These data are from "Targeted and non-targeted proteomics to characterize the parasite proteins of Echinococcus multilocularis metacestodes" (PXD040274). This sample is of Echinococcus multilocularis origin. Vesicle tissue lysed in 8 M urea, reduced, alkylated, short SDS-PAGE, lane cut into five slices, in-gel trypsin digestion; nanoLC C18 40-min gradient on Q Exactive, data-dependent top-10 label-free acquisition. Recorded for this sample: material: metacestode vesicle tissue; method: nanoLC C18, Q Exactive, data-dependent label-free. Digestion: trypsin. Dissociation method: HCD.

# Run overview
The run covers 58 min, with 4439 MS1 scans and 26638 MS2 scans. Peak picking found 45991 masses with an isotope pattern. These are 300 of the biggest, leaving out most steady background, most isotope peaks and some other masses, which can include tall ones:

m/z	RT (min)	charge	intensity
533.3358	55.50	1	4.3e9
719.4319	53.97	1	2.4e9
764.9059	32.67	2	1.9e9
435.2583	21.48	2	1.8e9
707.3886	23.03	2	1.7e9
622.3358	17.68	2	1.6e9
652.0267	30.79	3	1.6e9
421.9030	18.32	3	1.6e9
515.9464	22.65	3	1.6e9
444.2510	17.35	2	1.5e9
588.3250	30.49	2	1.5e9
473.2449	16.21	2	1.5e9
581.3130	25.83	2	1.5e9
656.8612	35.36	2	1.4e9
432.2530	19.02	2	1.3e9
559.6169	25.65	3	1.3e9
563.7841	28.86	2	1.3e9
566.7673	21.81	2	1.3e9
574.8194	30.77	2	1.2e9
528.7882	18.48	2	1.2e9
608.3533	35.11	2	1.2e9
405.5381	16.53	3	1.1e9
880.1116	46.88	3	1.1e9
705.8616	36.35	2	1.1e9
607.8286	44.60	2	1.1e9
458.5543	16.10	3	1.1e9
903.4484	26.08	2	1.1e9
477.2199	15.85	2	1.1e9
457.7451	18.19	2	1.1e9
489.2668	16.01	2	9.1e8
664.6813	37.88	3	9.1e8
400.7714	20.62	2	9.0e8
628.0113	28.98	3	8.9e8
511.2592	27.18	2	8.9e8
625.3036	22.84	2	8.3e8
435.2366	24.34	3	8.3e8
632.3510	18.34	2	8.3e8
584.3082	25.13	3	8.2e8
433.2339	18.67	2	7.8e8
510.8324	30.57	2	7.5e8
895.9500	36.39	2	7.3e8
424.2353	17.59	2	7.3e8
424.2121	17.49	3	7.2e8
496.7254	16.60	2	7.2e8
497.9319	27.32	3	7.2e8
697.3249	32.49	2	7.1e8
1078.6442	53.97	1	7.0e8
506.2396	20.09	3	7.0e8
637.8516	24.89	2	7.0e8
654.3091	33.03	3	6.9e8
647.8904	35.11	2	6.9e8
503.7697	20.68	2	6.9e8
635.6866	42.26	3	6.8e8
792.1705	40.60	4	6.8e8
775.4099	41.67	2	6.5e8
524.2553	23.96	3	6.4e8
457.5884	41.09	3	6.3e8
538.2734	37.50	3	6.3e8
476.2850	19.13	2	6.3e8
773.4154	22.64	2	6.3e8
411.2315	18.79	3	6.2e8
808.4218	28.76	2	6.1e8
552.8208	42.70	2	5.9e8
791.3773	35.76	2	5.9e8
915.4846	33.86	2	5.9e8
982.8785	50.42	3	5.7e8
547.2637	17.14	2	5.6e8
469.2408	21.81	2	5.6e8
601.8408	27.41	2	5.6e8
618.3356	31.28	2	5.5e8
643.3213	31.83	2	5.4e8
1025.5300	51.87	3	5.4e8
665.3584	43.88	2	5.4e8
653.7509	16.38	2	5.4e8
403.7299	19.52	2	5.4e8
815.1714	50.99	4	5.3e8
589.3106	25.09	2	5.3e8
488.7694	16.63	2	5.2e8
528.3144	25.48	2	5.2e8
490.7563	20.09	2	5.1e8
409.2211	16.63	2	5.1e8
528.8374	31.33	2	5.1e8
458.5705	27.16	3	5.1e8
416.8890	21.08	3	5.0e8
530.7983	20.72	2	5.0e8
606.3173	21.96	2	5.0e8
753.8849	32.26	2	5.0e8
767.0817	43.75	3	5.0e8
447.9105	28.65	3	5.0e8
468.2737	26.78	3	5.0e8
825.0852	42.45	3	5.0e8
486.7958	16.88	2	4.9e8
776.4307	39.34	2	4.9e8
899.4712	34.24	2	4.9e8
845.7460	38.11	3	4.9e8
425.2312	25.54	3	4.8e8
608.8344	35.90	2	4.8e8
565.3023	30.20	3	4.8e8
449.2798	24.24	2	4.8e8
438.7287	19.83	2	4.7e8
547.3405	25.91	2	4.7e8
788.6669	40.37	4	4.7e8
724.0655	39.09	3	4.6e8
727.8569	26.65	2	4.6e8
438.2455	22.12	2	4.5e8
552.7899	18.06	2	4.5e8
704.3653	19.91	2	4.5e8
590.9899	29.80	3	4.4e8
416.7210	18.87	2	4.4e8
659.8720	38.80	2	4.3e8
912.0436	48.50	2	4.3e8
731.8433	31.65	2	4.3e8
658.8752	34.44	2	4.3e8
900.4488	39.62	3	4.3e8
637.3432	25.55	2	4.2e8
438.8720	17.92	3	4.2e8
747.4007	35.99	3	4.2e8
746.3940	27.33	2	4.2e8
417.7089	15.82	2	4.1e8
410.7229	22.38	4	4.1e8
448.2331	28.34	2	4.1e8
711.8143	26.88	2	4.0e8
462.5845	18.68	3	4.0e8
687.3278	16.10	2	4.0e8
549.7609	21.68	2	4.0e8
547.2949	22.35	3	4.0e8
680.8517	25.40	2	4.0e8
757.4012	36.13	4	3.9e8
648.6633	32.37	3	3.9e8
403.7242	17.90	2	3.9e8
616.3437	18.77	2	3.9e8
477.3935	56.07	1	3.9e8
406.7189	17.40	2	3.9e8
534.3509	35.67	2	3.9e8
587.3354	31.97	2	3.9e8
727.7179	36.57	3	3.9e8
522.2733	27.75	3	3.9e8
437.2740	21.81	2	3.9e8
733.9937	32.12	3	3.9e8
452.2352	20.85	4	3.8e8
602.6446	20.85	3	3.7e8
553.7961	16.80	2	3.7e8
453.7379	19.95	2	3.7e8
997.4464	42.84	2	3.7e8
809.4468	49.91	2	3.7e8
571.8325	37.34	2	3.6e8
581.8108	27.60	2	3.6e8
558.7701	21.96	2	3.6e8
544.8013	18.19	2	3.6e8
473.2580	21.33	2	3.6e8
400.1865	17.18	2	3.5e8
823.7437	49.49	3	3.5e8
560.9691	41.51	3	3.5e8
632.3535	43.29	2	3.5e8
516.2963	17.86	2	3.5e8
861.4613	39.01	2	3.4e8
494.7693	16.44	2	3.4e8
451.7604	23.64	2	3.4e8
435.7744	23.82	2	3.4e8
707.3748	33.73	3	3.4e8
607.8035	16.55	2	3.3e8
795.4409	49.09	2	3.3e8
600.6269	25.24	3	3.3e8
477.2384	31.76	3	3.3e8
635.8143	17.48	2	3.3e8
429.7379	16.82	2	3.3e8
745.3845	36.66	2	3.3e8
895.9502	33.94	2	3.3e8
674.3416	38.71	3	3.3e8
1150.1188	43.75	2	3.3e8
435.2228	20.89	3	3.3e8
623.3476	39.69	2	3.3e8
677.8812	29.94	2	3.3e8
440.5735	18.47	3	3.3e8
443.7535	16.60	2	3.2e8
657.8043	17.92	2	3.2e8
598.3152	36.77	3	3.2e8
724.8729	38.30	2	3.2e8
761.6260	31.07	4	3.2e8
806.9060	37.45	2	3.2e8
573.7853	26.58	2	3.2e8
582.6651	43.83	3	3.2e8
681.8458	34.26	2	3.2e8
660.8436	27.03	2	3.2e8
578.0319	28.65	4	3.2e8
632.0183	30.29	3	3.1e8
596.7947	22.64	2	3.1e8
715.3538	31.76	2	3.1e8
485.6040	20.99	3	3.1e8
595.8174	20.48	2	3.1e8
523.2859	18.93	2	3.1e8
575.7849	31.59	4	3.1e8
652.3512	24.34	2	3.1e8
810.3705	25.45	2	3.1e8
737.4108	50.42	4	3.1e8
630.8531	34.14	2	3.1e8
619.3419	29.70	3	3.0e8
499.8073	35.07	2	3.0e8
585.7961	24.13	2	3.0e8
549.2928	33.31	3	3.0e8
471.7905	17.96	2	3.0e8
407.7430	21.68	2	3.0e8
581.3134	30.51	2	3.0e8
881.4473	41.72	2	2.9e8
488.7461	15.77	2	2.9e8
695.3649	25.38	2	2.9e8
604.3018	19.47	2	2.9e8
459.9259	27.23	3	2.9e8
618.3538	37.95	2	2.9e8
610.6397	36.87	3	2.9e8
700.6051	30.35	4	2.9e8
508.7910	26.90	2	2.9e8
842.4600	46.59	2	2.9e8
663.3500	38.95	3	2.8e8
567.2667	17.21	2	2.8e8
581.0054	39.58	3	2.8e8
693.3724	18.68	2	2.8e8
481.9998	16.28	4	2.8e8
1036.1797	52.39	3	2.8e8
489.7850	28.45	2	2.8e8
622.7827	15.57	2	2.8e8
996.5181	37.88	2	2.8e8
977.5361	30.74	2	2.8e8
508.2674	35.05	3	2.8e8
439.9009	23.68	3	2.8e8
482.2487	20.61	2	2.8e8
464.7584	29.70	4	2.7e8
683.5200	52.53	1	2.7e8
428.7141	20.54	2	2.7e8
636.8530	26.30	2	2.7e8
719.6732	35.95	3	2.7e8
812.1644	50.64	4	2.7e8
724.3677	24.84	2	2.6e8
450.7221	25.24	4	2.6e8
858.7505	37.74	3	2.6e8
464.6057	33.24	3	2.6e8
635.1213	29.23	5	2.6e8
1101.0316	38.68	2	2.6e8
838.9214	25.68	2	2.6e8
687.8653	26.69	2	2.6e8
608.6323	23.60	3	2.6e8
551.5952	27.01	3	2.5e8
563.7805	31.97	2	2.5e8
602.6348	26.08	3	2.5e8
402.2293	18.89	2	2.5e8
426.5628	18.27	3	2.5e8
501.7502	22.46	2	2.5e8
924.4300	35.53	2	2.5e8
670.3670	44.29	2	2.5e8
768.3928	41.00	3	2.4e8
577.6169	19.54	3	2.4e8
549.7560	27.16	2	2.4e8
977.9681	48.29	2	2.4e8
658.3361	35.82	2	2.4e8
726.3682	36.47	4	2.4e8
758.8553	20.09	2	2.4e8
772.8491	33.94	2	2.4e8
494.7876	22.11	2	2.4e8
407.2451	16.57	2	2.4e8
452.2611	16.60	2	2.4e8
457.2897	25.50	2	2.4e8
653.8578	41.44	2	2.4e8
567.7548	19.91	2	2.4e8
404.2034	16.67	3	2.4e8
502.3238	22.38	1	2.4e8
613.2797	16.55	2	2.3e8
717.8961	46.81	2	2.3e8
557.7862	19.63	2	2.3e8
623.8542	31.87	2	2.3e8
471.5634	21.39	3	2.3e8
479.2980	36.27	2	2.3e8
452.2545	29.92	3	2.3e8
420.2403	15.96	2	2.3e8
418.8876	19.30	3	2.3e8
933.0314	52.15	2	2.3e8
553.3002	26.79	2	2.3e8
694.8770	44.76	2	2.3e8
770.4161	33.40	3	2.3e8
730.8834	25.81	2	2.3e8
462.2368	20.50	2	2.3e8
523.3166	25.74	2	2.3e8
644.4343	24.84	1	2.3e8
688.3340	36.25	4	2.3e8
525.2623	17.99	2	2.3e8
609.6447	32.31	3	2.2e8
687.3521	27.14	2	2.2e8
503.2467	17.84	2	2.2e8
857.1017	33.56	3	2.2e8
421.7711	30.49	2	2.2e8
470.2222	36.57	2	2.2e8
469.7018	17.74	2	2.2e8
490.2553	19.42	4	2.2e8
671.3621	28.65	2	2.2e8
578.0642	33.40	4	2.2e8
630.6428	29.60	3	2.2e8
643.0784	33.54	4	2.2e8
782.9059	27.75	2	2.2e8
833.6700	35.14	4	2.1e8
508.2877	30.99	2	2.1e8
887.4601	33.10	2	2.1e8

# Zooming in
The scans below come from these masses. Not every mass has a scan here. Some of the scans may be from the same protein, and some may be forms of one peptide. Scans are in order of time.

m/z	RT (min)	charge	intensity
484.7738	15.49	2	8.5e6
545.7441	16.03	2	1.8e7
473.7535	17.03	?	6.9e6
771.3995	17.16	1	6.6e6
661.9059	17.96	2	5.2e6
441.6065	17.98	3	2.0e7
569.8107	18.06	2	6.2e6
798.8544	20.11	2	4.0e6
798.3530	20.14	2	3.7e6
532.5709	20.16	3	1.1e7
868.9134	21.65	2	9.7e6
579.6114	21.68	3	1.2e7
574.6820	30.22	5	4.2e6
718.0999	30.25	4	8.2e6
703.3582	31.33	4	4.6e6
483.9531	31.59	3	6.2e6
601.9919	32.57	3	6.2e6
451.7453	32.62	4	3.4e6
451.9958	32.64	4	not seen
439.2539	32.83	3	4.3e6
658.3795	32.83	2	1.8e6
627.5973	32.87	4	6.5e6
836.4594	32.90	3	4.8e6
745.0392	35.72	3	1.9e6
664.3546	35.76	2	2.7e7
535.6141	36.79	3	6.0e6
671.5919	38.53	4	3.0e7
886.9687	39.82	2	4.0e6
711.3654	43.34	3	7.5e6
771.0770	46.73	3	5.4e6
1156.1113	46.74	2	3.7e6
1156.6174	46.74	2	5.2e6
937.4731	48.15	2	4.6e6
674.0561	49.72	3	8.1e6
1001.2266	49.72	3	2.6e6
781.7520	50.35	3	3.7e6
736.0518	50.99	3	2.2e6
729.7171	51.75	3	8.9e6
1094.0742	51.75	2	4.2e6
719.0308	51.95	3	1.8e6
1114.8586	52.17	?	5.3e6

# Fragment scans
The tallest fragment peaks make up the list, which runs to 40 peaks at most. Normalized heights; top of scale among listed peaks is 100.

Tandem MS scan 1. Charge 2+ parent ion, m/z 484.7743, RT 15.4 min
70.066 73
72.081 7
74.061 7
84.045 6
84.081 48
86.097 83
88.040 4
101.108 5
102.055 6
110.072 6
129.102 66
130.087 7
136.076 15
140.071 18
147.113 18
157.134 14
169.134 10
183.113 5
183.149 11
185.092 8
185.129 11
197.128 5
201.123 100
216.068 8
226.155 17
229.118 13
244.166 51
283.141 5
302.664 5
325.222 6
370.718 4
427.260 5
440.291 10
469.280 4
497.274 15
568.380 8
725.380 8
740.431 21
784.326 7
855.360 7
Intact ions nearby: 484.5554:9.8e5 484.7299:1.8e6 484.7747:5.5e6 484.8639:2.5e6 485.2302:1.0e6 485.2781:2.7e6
Peptide: DLGDKPVPK
Confidence in the match: very high, 99%
Explained peaks: 70.066 imm P | 72.081 imm V | 84.081 imm K-NH3 | 86.097 imm L/I | 88.040 a(1) | 101.108 imm K | 129.102 y(1)-H2O | 130.087 y(1)-NH3 | 147.113 y(1) | 169.134 internal PV-CO | 197.128 internal PV | 201.123 a(2) | 226.155 y(2)-H2O | 229.118 b(2) | 244.166 y(2) | 325.222 y(3)-H2O | 370.718 y(7)²⁺ | 427.260 y(8)²⁺ | 440.291 y(4) | 568.380 y(5) | 725.380 b(7) | 740.431 y(7)

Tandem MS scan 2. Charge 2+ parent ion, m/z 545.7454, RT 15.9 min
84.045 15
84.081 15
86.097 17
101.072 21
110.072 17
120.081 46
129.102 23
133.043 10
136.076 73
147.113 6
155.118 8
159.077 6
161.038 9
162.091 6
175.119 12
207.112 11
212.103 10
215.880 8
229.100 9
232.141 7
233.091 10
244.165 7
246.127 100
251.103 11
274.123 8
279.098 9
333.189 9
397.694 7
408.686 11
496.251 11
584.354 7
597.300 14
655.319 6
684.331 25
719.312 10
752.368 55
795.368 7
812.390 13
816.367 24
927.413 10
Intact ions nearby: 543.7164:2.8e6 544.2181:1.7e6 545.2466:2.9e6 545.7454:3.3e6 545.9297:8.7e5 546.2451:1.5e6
Peptide: YDQSTYTGR
Confidence in the match: very high, 99%
Explained peaks: 84.045 imm Q-NH3 | 101.072 imm Q | 136.076 imm Y | 175.119 y(1) | 232.141 y(2) | 251.103 a(2) | 279.098 b(2) | 333.189 y(3) | 397.694 y(7)-H2O²⁺ | 496.251 y(4) | 597.300 y(5) | 684.331 y(6) | 795.368 y(7)-NH3 | 812.390 y(7) | 927.413 y(8)

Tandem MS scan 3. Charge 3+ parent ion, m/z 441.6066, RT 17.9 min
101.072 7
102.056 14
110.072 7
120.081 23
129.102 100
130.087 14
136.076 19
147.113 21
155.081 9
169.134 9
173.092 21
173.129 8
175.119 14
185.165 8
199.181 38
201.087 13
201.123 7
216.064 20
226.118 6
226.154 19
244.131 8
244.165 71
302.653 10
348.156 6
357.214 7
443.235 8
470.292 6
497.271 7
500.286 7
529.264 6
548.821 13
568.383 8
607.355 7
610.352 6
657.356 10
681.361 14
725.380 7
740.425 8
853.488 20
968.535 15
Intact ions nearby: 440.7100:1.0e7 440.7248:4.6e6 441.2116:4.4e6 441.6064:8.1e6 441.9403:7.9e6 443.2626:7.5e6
Against scan 1, this peptide measures about 354.26 Da heavier. Shared peaks include that scan's y(1), y(2), y(5) and y(7).
Peptide: IIKDLGDKPVPK
Confidence in the match: very high, 99%
Explained peaks: 129.102 y(1)-H2O | 130.087 y(1)-NH3 | 147.113 y(1) | 169.134 b(3)-H2O²⁺ | 199.181 a(2) | 226.154 y(2)-H2O | 244.165 y(2) | 357.214 internal IKD | 470.292 b(4) | 548.821 y(10)²⁺ | 568.383 y(5) | 740.425 y(7) | 968.535 y(9)

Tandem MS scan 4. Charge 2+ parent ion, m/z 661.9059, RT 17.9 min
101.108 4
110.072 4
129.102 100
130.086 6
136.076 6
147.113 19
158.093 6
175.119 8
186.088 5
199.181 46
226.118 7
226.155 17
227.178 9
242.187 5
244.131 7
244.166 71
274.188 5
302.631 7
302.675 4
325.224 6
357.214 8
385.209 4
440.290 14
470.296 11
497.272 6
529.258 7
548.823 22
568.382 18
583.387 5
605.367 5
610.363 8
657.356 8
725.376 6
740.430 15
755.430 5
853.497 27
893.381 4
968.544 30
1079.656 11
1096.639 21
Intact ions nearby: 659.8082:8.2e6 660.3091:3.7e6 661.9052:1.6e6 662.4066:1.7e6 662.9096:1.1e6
The same neutral mass as scan 3, at another charge and at about the same time. The peaks in common include that scan's b(4), y(1), y(2), y(5), y(7), y(9) and y(10)²⁺.
Peptide: IIKDLGDKPVPK
Confidence in the match: very high, 99%
Explained peaks: 101.108 imm K | 129.102 y(1)-H2O | 130.086 y(1)-NH3 | 147.113 y(1) | 199.181 a(2) | 226.155 y(2)-H2O | 227.178 b(2) | 242.187 internal IK | 244.131 internal KD | 244.166 y(2) | 325.224 y(3)-H2O | 357.214 internal IKD | 440.290 y(4) | 470.296 b(4) | 548.823 y(10)²⁺ | 568.382 y(5) | 583.387 b(5) | 605.367 y(11)²⁺ | 740.430 y(7) | 755.430 b(7) | 968.544 y(9) | 1079.656 b(10) | 1096.639 y(10)

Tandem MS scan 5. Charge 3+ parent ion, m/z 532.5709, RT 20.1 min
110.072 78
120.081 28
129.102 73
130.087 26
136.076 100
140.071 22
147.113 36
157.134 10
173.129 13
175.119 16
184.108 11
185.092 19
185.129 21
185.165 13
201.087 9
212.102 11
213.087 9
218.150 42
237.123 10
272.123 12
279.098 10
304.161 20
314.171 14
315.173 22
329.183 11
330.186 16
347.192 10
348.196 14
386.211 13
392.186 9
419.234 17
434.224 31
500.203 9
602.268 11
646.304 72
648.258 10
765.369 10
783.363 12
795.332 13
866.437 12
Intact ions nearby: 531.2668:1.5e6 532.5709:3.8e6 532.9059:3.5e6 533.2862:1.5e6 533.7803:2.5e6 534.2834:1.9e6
Peptide: QTYDSAFHPDTGEK
Confidence in the match: high, 90%
Explained peaks: 110.072 imm H | 120.081 imm F | 129.102 y(1)-H2O | 130.087 y(1)-NH3 | 136.076 imm Y | 147.113 y(1) | 212.102 b(2)-H2O | 213.087 b(2)-NH3 | 279.098 internal YD | 392.186 y(7)²⁺ | 434.224 y(4) | 500.203 internal PDTGE | 602.268 y(11)²⁺ | 646.304 y(6) | 648.258 b(6)-H2O | 783.363 y(7) | 795.332 b(7)-H2O

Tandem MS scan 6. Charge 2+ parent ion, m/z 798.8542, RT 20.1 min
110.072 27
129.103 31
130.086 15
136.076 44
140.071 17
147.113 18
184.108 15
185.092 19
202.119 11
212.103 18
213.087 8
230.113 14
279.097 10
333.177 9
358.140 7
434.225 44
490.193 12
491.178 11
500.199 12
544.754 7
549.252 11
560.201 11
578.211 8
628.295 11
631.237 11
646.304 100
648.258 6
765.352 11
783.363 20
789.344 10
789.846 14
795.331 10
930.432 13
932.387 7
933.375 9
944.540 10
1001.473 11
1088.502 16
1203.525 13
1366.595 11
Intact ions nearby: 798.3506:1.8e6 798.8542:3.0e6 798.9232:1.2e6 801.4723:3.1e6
Peptide: QTYDSAFHPDTGEK selected as M+1
Confidence in the match: very high, 99%
Explained peaks: 110.072 imm H | 129.103 y(1)-H2O | 130.086 y(1)-NH3 | 136.076 imm Y | 147.113 y(1) | 202.119 a(2) | 212.103 b(2)-H2O | 213.087 b(2)-NH3 | 230.113 b(2) | 279.097 internal YD | 333.177 y(3) | 434.225 y(4) | 490.193 b(4)-H2O | 491.178 b(4)-NH3 | 500.199 internal PDTGE | 544.754 y(10)²⁺ | 549.252 y(5) | 578.211 b(5)-NH3 | 628.295 y(6)-H2O | 646.304 y(6) | 648.258 b(6)-H2O | 765.352 y(7)-H2O | 783.363 y(7) | 789.344 prec-H2O²⁺ | 789.846 prec-NH3²⁺ | 795.331 b(7)-H2O | 930.432 y(8) | 932.387 b(8)-H2O | 933.375 b(8)-NH3 | 1001.473 y(9) | 1088.502 y(10) | 1203.525 y(11) | 1366.595 y(12)

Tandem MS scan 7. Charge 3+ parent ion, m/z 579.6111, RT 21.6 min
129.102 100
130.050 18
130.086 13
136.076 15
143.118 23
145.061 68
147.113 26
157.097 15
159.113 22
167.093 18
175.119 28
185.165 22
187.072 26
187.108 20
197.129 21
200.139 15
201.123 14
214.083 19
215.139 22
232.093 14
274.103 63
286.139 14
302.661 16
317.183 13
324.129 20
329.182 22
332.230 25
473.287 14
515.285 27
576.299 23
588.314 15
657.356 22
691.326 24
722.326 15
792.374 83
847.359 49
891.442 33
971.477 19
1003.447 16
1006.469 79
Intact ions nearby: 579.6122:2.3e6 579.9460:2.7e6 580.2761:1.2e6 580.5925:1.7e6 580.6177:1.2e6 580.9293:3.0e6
Peptide: SGELSSGIDVTDEDGKK
Confidence in the match: very high, 99%
Explained peaks: 129.102 y(1)-H2O | 130.086 y(1)-NH3 | 145.061 b(2) | 147.113 y(1) | 214.083 internal SSG-H2O | 232.093 internal SSG | 274.103 b(3) | 286.139 internal GID | 332.230 y(3) | 576.299 y(5) | 691.326 y(6) | 792.374 y(7) | 891.442 y(8) | 1006.469 y(9)

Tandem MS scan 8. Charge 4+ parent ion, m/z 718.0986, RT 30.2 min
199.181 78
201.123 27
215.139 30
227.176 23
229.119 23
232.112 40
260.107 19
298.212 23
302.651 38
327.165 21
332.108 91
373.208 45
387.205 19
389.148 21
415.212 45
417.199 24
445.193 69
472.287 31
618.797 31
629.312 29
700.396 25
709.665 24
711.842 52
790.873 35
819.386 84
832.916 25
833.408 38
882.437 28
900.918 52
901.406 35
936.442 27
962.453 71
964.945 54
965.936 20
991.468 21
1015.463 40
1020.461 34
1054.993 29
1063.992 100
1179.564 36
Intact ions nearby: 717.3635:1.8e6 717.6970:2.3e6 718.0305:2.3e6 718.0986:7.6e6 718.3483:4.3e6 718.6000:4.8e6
Peptide: AIITDDIPTGAYGSAWGSRPSAEHHMK selected as M+1
Confidence in the match: very high, 99%
Explained peaks: 199.181 internal II-CO | 201.123 internal DI-CO | 215.139 internal IT | 227.176 internal II | 229.119 internal DI | 298.212 b(3) | 327.165 internal PTGA | 332.108 internal TDD | 415.212 y(3) | 445.193 internal ITDD | 618.797 y(11)²⁺ | 629.312 b(6) | 709.665 y(20)³⁺ | 711.842 y(12)²⁺ | 790.873 y(14)²⁺ | 819.386 y(15)²⁺ | 900.918 y(16)²⁺ | 936.442 y(8) | 964.945 y(18)²⁺ | 1015.463 y(19)²⁺ | 1054.993 y(20)-H2O²⁺ | 1063.992 y(20)²⁺ | 1179.564 y(10)

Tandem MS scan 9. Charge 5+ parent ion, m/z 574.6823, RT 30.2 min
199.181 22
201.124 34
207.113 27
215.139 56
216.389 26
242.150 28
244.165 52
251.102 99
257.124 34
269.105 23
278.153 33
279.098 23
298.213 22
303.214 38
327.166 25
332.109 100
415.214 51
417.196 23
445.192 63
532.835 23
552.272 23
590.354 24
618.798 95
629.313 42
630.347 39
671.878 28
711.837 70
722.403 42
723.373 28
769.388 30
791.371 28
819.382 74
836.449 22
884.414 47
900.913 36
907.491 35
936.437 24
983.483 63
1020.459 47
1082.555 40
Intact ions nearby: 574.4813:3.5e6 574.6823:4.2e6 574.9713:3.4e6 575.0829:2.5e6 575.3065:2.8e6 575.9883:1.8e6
Peptide: AIITDDIPTGAYGSAWGSRPSAEHHMK selected as M+1
Confidence in the match: high, 90%
Explained peaks: 278.153 y(2) | 298.213 b(3) | 327.166 internal PTGA | 332.109 internal TDD | 415.214 y(3) | 445.192 internal ITDD | 552.272 y(4) | 618.798 y(11)²⁺ | 629.313 b(6) | 711.837 y(12)²⁺ | 819.382 y(15)²⁺ | 900.913 y(16)²⁺ | 936.437 y(8)

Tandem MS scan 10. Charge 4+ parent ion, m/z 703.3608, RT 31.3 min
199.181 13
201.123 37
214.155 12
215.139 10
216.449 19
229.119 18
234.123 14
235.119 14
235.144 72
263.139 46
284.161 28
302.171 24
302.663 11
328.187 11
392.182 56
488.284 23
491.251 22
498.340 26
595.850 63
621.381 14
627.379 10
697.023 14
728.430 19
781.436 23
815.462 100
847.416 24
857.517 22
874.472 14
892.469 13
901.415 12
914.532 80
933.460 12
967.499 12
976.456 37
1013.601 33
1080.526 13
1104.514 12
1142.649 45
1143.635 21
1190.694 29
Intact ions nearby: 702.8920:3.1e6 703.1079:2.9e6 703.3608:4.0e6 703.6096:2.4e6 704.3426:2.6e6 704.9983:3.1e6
Peptide: SLTISMQDGEDAGQSVPHVHVHVLPR selected as M+1
Confidence in the match: high, 90%
Explained peaks: 201.123 b(2) | 284.161 b(3)-H2O | 302.171 b(3) | 595.850 y(10)²⁺ | 621.381 y(5) | 781.436 y(14)²⁺ | 857.517 y(7) | 874.472 y(16)²⁺ | 967.499 y(18)²⁺ | 1080.526 y(20)-NH3²⁺ | 1190.694 y(10)

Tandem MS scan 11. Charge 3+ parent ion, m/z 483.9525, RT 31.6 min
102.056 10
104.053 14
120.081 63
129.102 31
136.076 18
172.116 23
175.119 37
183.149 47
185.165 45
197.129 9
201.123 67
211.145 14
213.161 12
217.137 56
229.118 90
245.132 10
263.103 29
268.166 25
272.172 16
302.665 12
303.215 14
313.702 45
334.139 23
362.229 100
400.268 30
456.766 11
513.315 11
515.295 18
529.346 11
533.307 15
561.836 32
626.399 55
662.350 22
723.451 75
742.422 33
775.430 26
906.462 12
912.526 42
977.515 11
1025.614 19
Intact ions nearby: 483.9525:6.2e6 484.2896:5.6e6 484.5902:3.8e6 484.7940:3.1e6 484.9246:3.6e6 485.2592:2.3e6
Peptide: VEVPLGINIDKPR
Confidence in the match: very high, 99%
Explained peaks: 102.056 imm E | 175.119 y(1) | 201.123 a(2) | 229.118 b(2) | 268.166 internal PLG | 272.172 y(2) | 400.268 y(3) | 456.766 y(8)²⁺ | 513.315 y(9)²⁺ | 515.295 y(4) | 561.836 y(10)²⁺ | 742.422 y(6) | 912.526 y(8) | 1025.614 y(9)
Looks chimeric with: VIFDAMLETEKR (3+, m/z 484.59): 213.161 b(2) | 303.215 y(2) | 533.307 y(4) | 662.350 y(5) | 775.430 y(6) | 977.515 y(8)

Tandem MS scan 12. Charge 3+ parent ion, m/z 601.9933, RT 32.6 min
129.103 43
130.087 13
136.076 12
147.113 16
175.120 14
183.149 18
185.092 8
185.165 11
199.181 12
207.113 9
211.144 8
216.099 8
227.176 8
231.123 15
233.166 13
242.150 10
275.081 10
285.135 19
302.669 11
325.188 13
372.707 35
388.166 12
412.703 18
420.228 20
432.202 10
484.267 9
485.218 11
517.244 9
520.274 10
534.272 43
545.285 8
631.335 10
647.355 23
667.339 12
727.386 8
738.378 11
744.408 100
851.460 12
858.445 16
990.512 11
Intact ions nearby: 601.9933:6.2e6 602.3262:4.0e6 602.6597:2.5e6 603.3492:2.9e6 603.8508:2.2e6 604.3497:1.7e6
Peptide: AKHFFITTNPLNC(+57.02)LK
Confidence in the match: very high, 99%
Explained peaks: 129.103 y(1)-H2O | 130.087 y(1)-NH3 | 147.113 y(1) | 183.149 internal PL-CO | 211.144 internal PL | 216.099 internal TN | 275.081 internal NC(+57.02) | 285.135 internal HF | 325.188 internal NPL | 388.166 internal LNC(+57.02) | 420.228 y(3) | 432.202 internal HFF | 484.267 b(4) | 485.218 internal PLNC(+57.02) | 517.244 y(4)-NH3 | 534.272 y(4) | 545.285 internal HFFI | 631.335 b(5) | 647.355 y(5) | 727.386 b(6)-NH3 | 858.445 y(7)

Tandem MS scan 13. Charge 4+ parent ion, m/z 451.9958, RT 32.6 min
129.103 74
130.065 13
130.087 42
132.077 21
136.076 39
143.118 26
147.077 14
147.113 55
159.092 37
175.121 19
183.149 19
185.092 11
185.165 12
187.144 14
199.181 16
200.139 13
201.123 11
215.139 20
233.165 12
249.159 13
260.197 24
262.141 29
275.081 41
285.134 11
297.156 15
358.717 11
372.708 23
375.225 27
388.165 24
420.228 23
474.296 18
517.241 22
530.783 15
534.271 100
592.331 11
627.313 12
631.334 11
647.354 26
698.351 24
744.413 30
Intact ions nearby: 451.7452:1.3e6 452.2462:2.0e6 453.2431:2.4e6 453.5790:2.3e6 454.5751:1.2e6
Peptide: AKHFFITTNPLNC(+57.02)LK selected as M+1
Confidence in the match: very high, 99%
Explained peaks: 129.103 y(1)-H2O | 130.087 y(1)-NH3 | 147.113 y(1) | 200.139 b(2) | 260.197 y(2) | 388.165 internal LNC(+57.02) | 420.228 y(3) | 517.241 y(4)-NH3 | 530.783 b(9)²⁺ | 534.271 y(4) | 631.334 b(5) | 647.354 y(5) | 744.413 b(6)

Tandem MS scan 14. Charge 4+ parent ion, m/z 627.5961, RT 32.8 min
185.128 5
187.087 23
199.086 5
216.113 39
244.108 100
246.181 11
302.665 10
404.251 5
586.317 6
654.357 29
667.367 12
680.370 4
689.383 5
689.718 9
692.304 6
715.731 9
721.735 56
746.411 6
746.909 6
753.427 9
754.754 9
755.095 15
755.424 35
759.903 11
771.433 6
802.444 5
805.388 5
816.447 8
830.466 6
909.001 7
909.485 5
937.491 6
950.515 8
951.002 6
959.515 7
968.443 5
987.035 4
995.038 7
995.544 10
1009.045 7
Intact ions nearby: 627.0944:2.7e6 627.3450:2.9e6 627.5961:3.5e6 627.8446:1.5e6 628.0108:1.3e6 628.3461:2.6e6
Peptide: GWVPTALRDPITRPDGQIQGTVK selected as M+2
Confidence in the match: high, 90%
Explained peaks: 185.128 internal AL | 216.113 a(2) | 244.108 b(2) | 246.181 y(2) | 404.251 y(4) | 654.357 b(12)²⁺ | 680.370 internal PITRPD | 689.383 y(19)³⁺ | 689.718 y(19)³⁺ isotope | 721.735 y(20)³⁺ | 746.411 y(14)-H2O²⁺ | 746.909 y(14)-NH3²⁺ | 754.754 y(21)³⁺ | 755.095 y(21)³⁺ isotope | 755.424 y(14)²⁺ | 830.466 y(8)

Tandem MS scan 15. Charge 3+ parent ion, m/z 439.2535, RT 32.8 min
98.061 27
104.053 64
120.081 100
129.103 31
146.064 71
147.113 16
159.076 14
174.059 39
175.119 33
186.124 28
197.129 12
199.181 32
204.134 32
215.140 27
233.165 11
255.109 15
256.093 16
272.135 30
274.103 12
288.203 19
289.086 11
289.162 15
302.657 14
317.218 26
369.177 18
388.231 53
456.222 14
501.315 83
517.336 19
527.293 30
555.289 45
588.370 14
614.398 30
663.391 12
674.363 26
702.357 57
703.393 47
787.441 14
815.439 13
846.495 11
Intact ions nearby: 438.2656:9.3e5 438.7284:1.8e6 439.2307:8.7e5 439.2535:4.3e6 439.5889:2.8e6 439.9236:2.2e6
Peptide: DRPSVFILVNR
Confidence in the match: very high, 99%
Explained peaks: 120.081 imm F | 175.119 y(1) | 255.109 b(2)-NH3 | 272.135 b(2) | 289.162 y(2) | 388.231 y(3) | 456.222 b(4) | 501.315 y(4) | 527.293 a(5) | 555.289 b(5) | 614.398 y(5) | 674.363 a(6) | 702.357 b(6) | 787.441 a(7) | 815.439 b(7)

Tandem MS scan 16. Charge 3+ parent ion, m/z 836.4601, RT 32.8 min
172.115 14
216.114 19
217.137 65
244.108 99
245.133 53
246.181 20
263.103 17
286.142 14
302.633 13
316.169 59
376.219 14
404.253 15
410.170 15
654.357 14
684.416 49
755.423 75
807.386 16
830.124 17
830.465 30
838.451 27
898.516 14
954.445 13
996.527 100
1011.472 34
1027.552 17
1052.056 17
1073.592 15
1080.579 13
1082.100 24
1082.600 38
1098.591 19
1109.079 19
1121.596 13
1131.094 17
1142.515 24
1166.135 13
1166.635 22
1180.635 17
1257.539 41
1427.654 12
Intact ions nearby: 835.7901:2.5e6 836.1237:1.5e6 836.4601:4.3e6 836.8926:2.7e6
Peptide: GWVPTALRDPITRPDGQIQGTVK selected as M+2
Confidence in the match: high, 90%
Explained peaks: 216.114 a(2) | 244.108 b(2) | 246.181 y(2) | 404.253 y(4) | 654.357 b(12)²⁺ | 755.423 y(14)²⁺ | 830.124 prec-NH3³⁺ | 830.465 prec-NH3³⁺ isotope | 838.451 b(15)²⁺ | 996.527 b(9) | 1073.592 y(20)-NH3²⁺ | 1082.100 y(20)²⁺ | 1082.600 y(20)²⁺ isotope | 1121.596 b(21)-H2O²⁺ | 1180.635 y(11)-H2O

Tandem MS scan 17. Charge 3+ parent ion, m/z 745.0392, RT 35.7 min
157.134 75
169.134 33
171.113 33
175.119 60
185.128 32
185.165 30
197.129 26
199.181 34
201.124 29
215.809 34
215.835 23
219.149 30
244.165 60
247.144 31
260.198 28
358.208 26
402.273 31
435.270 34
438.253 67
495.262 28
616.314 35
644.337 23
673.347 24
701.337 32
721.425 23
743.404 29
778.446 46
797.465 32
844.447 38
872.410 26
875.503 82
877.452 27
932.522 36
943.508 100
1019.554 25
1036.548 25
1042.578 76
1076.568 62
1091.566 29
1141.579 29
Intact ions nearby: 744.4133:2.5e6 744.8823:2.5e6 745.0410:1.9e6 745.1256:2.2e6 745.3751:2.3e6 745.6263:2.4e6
Peptide: AIENQC(+57.02)YVIAAAQSAFHNPK selected as M+1
Confidence in the match: moderate, 75%
Competing matches: something else (very low, 25%)
Explained peaks: 157.134 a(2) | 185.128 b(2) | 244.165 y(2) | 358.208 y(3) | 1141.579 y(11)

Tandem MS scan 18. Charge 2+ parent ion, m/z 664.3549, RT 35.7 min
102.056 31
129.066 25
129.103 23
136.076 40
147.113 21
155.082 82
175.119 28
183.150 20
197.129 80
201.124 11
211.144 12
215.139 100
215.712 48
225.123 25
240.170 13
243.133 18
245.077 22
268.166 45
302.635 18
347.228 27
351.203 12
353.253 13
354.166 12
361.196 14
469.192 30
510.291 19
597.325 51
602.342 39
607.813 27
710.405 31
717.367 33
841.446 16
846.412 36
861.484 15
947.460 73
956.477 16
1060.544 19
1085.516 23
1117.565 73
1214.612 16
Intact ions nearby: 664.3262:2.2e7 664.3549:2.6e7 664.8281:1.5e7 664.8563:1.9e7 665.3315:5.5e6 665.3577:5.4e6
Peptide: IPGLTEDQLWR
Confidence in the match: very high, 99%
Explained peaks: 102.056 imm E | 175.119 y(1) | 183.150 a(2) | 211.144 b(2) | 240.170 a(3) | 268.166 b(3) | 361.196 y(2) | 602.342 y(4) | 607.813 y(10)²⁺ | 717.367 y(5) | 846.412 y(6) | 947.460 y(7) | 1060.544 y(8) | 1117.565 y(9) | 1214.612 y(10)
Looks chimeric with: EIEDMLSYSLK (2+, m/z 664.33): 147.113 y(1) | 243.133 b(2) | 347.228 y(3) | 510.291 y(4) | 597.325 y(5) | 710.405 y(6) | 841.446 y(7) | 956.477 y(8) | 1085.516 y(9)

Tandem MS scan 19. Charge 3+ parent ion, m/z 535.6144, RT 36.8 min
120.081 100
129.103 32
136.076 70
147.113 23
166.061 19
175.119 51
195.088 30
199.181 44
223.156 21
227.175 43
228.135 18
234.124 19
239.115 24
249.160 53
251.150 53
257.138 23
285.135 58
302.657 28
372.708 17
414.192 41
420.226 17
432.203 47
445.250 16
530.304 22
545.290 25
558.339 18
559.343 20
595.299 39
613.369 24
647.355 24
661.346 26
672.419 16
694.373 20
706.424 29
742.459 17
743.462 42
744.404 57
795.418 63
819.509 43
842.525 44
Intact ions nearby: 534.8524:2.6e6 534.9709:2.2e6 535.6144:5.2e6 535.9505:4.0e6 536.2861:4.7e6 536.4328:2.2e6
Compared with scan 12, the neutral mass is about 199.14 Da lighter. The peaks in common include that scan's y(1), y(3) and y(5). Moved by the same mass: scan 12's b(4) to 285.135 (b(2) here), b(5) to 432.203 (b(3) here).
Peptide: HFFITTNPLNC(+57.02)LK
Confidence in the match: very high, 99%
Explained peaks: 120.081 imm F | 129.103 y(1)-H2O | 147.113 y(1) | 257.138 a(2) | 285.135 b(2) | 372.708 y(6)²⁺ | 414.192 b(3)-H2O | 420.226 y(3) | 432.203 b(3) | 545.290 b(4) | 647.355 y(5) | 744.404 y(6)

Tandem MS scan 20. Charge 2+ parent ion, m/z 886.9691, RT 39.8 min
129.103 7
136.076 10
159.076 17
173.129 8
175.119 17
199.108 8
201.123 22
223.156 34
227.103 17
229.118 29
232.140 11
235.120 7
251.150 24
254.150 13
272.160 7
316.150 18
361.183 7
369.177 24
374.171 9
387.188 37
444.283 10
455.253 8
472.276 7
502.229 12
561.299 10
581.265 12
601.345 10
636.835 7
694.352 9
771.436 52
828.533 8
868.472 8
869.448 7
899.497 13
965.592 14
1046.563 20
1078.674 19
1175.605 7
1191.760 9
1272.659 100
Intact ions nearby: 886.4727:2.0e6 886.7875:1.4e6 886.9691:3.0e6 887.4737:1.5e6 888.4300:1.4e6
Peptide: ASIDLPEFQPITVEGR selected as M+1
Confidence in the match: very high, 99%
Explained peaks: 159.076 b(2) | 173.129 internal SI-CO | 175.119 y(1) | 199.108 internal PE-CO | 201.123 internal SI | 227.103 internal PE | 229.118 internal ID | 232.140 y(2) | 254.150 b(3)-H2O | 272.160 b(3) | 316.150 internal SID | 361.183 y(3) | 369.177 b(4)-H2O | 374.171 internal PEF | 387.188 b(4) | 502.229 internal PEFQ | 561.299 y(5) | 636.835 y(11)²⁺ | 771.436 y(7) | 899.497 y(8) | 1046.563 y(9) | 1175.605 y(10) | 1272.659 y(11)

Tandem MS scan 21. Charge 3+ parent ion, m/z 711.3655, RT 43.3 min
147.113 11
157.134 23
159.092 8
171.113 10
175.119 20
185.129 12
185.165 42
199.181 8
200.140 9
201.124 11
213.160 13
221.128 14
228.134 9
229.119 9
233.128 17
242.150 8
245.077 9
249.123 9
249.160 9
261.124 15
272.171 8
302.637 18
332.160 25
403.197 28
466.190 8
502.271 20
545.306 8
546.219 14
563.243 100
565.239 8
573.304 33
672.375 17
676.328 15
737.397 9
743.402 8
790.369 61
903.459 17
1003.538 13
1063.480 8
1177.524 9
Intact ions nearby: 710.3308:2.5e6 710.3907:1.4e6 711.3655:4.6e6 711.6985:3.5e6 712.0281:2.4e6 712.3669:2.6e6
Peptide: LVPYAAVAVANC(+57.02)INIPC(+57.02)MR
Confidence in the match: very high, 99%
Explained peaks: 171.113 internal AV | 175.119 y(1) | 185.165 a(2) | 200.140 internal IN-CO | 213.160 b(2) | 228.134 internal IN | 233.128 internal PY-CO | 242.150 internal AAV | 261.124 internal PY | 332.160 internal PYA | 403.197 internal PYAA | 466.190 y(3) | 546.219 y(4)-NH3 | 563.243 y(4) | 573.304 internal PYAAVA | 676.328 y(5) | 790.369 y(6) | 903.459 y(7) | 1063.480 y(8) | 1177.524 y(9)

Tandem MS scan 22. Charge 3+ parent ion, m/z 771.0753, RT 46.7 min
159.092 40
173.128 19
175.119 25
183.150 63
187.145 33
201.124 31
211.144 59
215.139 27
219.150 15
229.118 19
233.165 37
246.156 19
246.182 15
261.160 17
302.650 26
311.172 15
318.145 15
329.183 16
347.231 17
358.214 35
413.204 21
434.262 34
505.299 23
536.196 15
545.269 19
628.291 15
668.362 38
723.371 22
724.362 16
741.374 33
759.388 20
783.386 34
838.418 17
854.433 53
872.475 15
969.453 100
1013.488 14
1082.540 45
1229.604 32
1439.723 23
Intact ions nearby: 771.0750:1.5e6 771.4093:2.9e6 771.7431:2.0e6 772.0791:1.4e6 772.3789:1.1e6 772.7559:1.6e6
Peptide: ISETLNTLPLFIDADYASTVK
Confidence in the match: very high, 99%
Explained peaks: 173.128 a(2) | 183.150 internal LP-CO | 187.145 internal TL-CO | 201.124 b(2) | 211.144 internal LP | 215.139 internal TL | 229.118 internal ID | 233.165 internal LF-CO | 246.182 y(2) | 261.160 internal LF | 311.172 internal TLN-H2O | 329.183 internal TLN | 347.231 y(3) | 358.214 internal PLF | 413.204 b(4)-H2O | 434.262 y(4) | 505.299 y(5) | 668.362 y(6) | 741.374 b(7)-H2O | 759.388 b(7) | 783.386 y(7) | 854.433 y(8) | 872.475 b(8) | 969.453 y(9) | 1082.540 y(10) | 1229.604 y(11)

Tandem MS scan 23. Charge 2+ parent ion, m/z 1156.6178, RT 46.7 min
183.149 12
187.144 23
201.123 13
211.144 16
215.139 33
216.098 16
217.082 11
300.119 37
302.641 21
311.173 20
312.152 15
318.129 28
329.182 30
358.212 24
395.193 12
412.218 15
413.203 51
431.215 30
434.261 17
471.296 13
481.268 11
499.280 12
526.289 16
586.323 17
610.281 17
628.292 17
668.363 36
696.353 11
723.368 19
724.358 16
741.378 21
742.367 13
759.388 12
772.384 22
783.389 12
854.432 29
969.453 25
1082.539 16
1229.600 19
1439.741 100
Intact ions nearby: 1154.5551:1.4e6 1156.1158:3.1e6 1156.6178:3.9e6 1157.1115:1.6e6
Peptide: ISETLNTLPLFIDADYASTVK selected as M+1
Confidence in the match: high, 90%
Explained peaks: 183.149 internal LP-CO | 187.144 internal TL-CO | 201.123 b(2) | 211.144 internal LP | 215.139 internal TL | 216.098 internal NT | 217.082 internal SE | 300.119 internal SET-H2O | 311.173 internal TLN-H2O | 312.152 b(3)-H2O | 318.129 internal SET | 329.182 internal TLN | 358.212 internal PLF | 413.203 b(4)-H2O | 431.215 b(4) | 434.261 y(4) | 471.296 internal LPLF | 526.289 b(5)-H2O | 586.323 internal PLFID | 668.363 y(6) | 741.378 b(7)-H2O | 742.367 b(7)-NH3 | 759.388 b(7) | 783.389 y(7) | 854.432 y(8) | 969.453 y(9) | 1082.539 y(10) | 1229.600 y(11) | 1439.741 y(13)

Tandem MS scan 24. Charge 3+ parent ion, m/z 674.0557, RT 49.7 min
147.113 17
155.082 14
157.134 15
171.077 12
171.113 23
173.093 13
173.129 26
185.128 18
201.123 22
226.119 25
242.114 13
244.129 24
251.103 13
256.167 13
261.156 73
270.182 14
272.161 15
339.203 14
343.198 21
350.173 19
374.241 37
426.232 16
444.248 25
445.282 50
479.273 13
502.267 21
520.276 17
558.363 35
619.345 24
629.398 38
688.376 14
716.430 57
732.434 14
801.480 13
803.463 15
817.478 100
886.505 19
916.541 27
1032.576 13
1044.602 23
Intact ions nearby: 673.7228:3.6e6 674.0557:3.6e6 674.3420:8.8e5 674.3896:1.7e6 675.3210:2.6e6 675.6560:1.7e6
Peptide: LGVSYVLATAGAVTSALAINK selected as M+1
Confidence in the match: very high, 99%
Explained peaks: 147.113 y(1) | 155.082 internal AT-H2O | 157.134 internal LA-CO | 171.113 b(2) | 173.093 internal AT | 173.129 internal VT-CO | 185.128 internal LA | 201.123 internal VT | 244.129 y(2)-NH3 | 251.103 internal SY | 256.167 internal ALA | 261.156 y(2) | 270.182 b(3) | 272.161 internal AVT | 339.203 b(4)-H2O | 343.198 internal SALA | 350.173 internal VSY | 374.241 y(3) | 445.282 y(4) | 502.267 b(5)-H2O | 520.276 b(5) | 558.363 y(5) | 619.345 b(6) | 629.398 y(6) | 716.430 y(7) | 732.434 b(7) | 803.463 b(8) | 817.478 y(8) | 886.505 b(9)-H2O | 916.541 y(9) | 1032.576 b(11) | 1044.602 y(11)

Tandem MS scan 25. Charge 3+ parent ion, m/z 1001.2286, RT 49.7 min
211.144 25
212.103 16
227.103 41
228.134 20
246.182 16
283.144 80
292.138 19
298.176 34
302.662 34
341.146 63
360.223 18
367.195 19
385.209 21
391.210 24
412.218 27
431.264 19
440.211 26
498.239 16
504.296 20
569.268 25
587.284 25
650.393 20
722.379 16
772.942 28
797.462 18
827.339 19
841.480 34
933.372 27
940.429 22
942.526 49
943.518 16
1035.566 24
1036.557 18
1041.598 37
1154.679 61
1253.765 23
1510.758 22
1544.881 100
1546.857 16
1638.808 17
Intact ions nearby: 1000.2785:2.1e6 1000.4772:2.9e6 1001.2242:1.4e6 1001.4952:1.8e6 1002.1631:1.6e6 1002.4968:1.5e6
Peptide: TPVSMAFVNISPLVPGHVLVTPIEVIDR selected as M+1
Confidence in the match: high, 90%
Explained peaks: 211.144 internal PL | 228.134 internal NI | 292.138 internal PGH | 298.176 b(3) | 367.195 b(4)-H2O | 385.209 b(4) | 391.210 internal VPGH | 412.218 internal NISP | 498.239 b(5)-H2O | 504.296 internal PGHVL | 587.284 b(6) | 772.942 y(14)²⁺ | 841.480 y(7) | 942.526 y(8) | 1041.598 y(9) | 1154.679 y(10) | 1544.881 y(14)

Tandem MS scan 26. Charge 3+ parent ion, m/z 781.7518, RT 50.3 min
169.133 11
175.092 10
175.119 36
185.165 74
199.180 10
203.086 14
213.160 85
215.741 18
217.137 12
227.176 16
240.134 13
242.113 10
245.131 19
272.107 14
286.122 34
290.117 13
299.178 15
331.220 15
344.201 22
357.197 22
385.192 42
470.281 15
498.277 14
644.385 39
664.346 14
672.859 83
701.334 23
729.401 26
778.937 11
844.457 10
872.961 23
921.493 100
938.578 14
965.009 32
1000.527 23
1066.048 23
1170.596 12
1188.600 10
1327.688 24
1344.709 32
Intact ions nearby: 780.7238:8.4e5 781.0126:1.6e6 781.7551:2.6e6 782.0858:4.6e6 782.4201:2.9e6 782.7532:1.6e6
Peptide: VLMASPGMVLPPFLMDALERR
Confidence in the match: very high, 99%
Explained peaks: 175.092 internal MA-CO | 175.119 y(1) | 185.165 a(2) | 203.086 internal MA | 213.160 b(2) | 217.137 internal LM-CO | 242.113 internal SPG | 245.131 internal LM | 272.107 internal MAS-H2O | 286.122 internal PGM | 290.117 internal MAS | 331.220 y(2) | 344.201 b(3) | 385.192 internal PGMV | 498.277 internal PGMVL | 644.385 y(5) | 664.346 y(11)-NH3²⁺ | 672.859 y(11)²⁺ | 701.334 internal PPFLMD | 729.401 y(12)²⁺ | 778.937 y(13)²⁺ | 844.457 y(14)²⁺ | 872.961 y(15)²⁺ | 921.493 y(16)²⁺ | 965.009 y(17)²⁺ | 1000.527 y(18)²⁺ | 1066.048 y(19)²⁺ | 1327.688 y(11)-NH3 | 1344.709 y(11)

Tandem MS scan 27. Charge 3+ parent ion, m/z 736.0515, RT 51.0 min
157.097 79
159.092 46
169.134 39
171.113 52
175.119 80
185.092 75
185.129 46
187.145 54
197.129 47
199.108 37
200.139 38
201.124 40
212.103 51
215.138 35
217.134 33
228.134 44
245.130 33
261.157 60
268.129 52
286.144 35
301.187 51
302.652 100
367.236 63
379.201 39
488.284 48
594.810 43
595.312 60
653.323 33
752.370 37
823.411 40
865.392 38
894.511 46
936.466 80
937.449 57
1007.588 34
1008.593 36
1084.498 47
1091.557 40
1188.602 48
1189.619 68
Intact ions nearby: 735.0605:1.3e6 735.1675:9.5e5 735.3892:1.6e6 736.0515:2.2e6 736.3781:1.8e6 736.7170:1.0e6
Peptide: VLM(+15.99)ASPGMVLPPFLMDALER selected as M+3
Confidence in the match: very low, 35%
Competing matches: VLMASPGM(+15.99)VLPPFLMDALER selected as M+3 (very low, 25%); something else (low, 40%)
The peaks do not settle the modification site.
Explained peaks (best match): 175.119 y(1) | 367.236 b(4)-CH4SO | 488.284 y(4) | 594.810 y(10)²⁺ | 595.312 y(10)²⁺ isotope | 1091.557 y(9) | 1188.602 y(10)

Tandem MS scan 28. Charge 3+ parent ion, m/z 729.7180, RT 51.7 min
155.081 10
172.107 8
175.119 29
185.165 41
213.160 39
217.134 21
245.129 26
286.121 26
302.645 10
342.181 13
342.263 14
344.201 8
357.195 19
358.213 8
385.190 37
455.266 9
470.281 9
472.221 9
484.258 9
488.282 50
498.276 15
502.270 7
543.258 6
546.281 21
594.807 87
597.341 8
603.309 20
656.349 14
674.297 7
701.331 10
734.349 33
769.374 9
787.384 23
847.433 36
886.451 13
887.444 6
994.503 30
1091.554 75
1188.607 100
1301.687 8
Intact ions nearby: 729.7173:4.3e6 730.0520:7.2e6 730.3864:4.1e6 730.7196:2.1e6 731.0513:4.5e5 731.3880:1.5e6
Compared with scan 26, this peptide measures about 156.10 Da lighter. Shared peaks include that scan's b(2), b(3) and y(1). Moved by the same mass, divided by the ion's charge: that scan's y(5) to 488.282 (y(4) here), y(11) to 1188.607 (y(10) here), y(11)²⁺ to 594.807 (y(10)²⁺ here).
Peptide: VLMASPGMVLPPFLMDALER
Confidence in the match: very high, 99%
Explained peaks: 155.081 internal PG | 175.119 y(1) | 185.165 a(2) | 213.160 b(2) | 217.134 internal PF-CO | 245.129 internal PF | 286.121 internal PGM | 342.181 internal PPF | 344.201 b(3) | 358.213 internal PFL | 385.190 internal PGMV | 455.266 internal LPPF | 484.258 b(5)-H2O | 488.282 y(4) | 498.276 internal PGMVL | 502.270 b(5) | 546.281 y(9)²⁺ | 594.807 y(10)²⁺ | 603.309 y(5) | 656.349 b(7) | 701.331 internal PPFLMD | 734.349 y(6) | 769.374 b(8)-H2O | 787.384 b(8) | 847.433 y(7) | 886.451 b(9) | 994.503 y(8) | 1091.554 y(9) | 1188.607 y(10) | 1301.687 y(11)

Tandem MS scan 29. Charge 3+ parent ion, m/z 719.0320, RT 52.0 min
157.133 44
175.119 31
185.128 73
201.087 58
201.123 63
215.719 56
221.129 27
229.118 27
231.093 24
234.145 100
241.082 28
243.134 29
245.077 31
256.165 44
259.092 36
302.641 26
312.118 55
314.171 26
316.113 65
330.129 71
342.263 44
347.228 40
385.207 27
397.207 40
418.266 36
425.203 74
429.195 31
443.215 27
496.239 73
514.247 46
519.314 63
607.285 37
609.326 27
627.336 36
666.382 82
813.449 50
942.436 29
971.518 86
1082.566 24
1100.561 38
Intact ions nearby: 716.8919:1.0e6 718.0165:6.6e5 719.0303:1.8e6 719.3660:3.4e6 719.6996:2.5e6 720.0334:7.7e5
Peptide: EEALALAEDLEGTFFTAISK
Confidence in the match: very high, 99%
Explained peaks: 157.133 internal AL-CO | 185.128 internal AL | 201.087 internal EA | 201.123 y(4)-NH3²⁺ | 229.118 internal DL | 234.145 y(2) | 241.082 b(2)-H2O | 243.134 internal LE | 245.077 internal ED | 256.165 internal ALA | 259.092 b(2) | 312.118 b(3)-H2O | 314.171 internal EAL | 316.113 internal AED | 330.129 b(3) | 347.228 y(3) | 385.207 internal EALA | 418.266 y(4) | 425.203 b(4)-H2O | 429.195 internal LAED | 443.215 b(4) | 496.239 b(5)-H2O | 514.247 b(5) | 519.314 y(5) | 609.326 b(6)-H2O | 627.336 b(6) | 666.382 y(6) | 813.449 y(7) | 942.436 b(9) | 971.518 y(9) | 1100.561 y(10)

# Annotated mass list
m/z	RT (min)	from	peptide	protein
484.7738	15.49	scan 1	DLGDKPVPK	Sidoreflexin (A0A068YET4)
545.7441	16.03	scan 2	YDQSTYTGR	Sidoreflexin (A0A068YET4)
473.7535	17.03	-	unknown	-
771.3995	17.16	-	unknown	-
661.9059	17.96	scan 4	IIKDLGDKPVPK	Sidoreflexin (A0A068YET4)
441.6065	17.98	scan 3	IIKDLGDKPVPK	Sidoreflexin (A0A068YET4)
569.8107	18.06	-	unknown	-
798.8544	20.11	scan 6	QTYDSAFHPDTGEK selected as M+1	Sidoreflexin (A0A068YET4)
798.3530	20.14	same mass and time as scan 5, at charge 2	QTYDSAFHPDTGEK	Sidoreflexin (A0A068YET4)
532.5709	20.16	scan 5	QTYDSAFHPDTGEK	Sidoreflexin (A0A068YET4)
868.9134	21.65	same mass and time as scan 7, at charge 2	SGELSSGIDVTDEDGKK	Sidoreflexin (A0A068YET4)
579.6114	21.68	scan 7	SGELSSGIDVTDEDGKK	Sidoreflexin (A0A068YET4)
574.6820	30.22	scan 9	AIITDDIPTGAYGSAWGSRPSAEHHMK selected as M+1	SURF1-like protein (A0A068Y4C8)
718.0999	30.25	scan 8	AIITDDIPTGAYGSAWGSRPSAEHHMK selected as M+1	SURF1-like protein (A0A068Y4C8)
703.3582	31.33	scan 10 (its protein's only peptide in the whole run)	SLTISMQDGEDAGQSVPHVHVHVLPR selected as M+1	bis(5'-adenosyl)-triphosphatase (A0A068YHA6) (rests on one peptide)
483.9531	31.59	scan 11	VEVPLGINIDKPR	Sidoreflexin (A0A068YET4)
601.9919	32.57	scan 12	AKHFFITTNPLNC(+57.02)LK	Sidoreflexin (A0A068YET4)
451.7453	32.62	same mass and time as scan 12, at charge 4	AKHFFITTNPLNC(+57.02)LK	Sidoreflexin (A0A068YET4)
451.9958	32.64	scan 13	AKHFFITTNPLNC(+57.02)LK selected as M+1	Sidoreflexin (A0A068YET4)
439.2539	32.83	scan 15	DRPSVFILVNR	SURF1-like protein (A0A068Y4C8)
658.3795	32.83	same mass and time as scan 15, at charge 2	DRPSVFILVNR	SURF1-like protein (A0A068Y4C8)
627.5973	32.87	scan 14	GWVPTALRDPITRPDGQIQGTVK selected as M+2	SURF1-like protein (A0A068Y4C8)
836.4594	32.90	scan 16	GWVPTALRDPITRPDGQIQGTVK selected as M+2	SURF1-like protein (A0A068Y4C8)
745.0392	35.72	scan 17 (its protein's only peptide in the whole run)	AIENQC(+57.02)YVIAAAQSAFHNPK selected as M+1 (uncertain)	bis(5'-adenosyl)-triphosphatase (A0A068YHA6), if the peptide is right (rests on one peptide)
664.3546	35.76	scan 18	IPGLTEDQLWR	Sidoreflexin (A0A068YET4)
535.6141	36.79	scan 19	HFFITTNPLNC(+57.02)LK	Sidoreflexin (A0A068YET4)
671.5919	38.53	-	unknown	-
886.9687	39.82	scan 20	ASIDLPEFQPITVEGR selected as M+1	SURF1-like protein (A0A068Y4C8)
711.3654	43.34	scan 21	LVPYAAVAVANC(+57.02)INIPC(+57.02)MR	Sidoreflexin (A0A068YET4)
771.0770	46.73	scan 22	ISETLNTLPLFIDADYASTVK	SURF1-like protein (A0A068Y4C8)
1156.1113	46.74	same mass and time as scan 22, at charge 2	ISETLNTLPLFIDADYASTVK	SURF1-like protein (A0A068Y4C8)
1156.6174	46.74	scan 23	ISETLNTLPLFIDADYASTVK selected as M+1	SURF1-like protein (A0A068Y4C8)
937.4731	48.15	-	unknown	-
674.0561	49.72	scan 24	LGVSYVLATAGAVTSALAINK selected as M+1	Sidoreflexin (A0A068YET4)
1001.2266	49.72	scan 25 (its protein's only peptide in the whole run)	TPVSMAFVNISPLVPGHVLVTPIEVIDR selected as M+1	bis(5'-adenosyl)-triphosphatase (A0A068YHA6) (rests on one peptide)
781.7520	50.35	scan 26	VLMASPGMVLPPFLMDALERR	Sidoreflexin (A0A068YET4)
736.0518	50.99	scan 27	VLM(+15.99)ASPGMVLPPFLMDALER selected as M+3 (only a guess)	Sidoreflexin (A0A068YET4), if the peptide is right
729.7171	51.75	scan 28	VLMASPGMVLPPFLMDALER	Sidoreflexin (A0A068YET4)
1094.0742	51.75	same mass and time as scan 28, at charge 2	VLMASPGMVLPPFLMDALER	Sidoreflexin (A0A068YET4)
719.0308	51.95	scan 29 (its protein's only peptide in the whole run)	EEALALAEDLEGTFFTAISK	bis(5'-adenosyl)-triphosphatase (A0A068YHA6) (rests on one peptide)
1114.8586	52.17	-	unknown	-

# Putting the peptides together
- Scans 1, 2, 3, 4, 5, 6, 7, 11, 12, 13, 18, 19, 21, 24, 26 and 28: 13 peptides of Sidoreflexin (EmuJ_000833100, A0A068YET4). These scans cover residues 2-38, 59-69, 72-85, 146-166, 178-213, 233-253 and 305-316 of its 324 residues. Scan 27 may belong here too.
- Scans 8, 9, 14, 15, 16, 20, 22 and 23: 5 peptides of SURF1-like protein (EmuJ_000425750, A0A068Y4C8). These scans cover residues 88-103, 116-142, 167-200 and 242-262 of its 302 residues.
- Scans 10, 25 and 29: 3 peptides of bis(5'-adenosyl)-triphosphatase (EmuJ_000925700, A0A068YHA6). These scans cover residues 77-96, 359-386 and 417-442 of its 498 residues. Scan 17 may belong here too.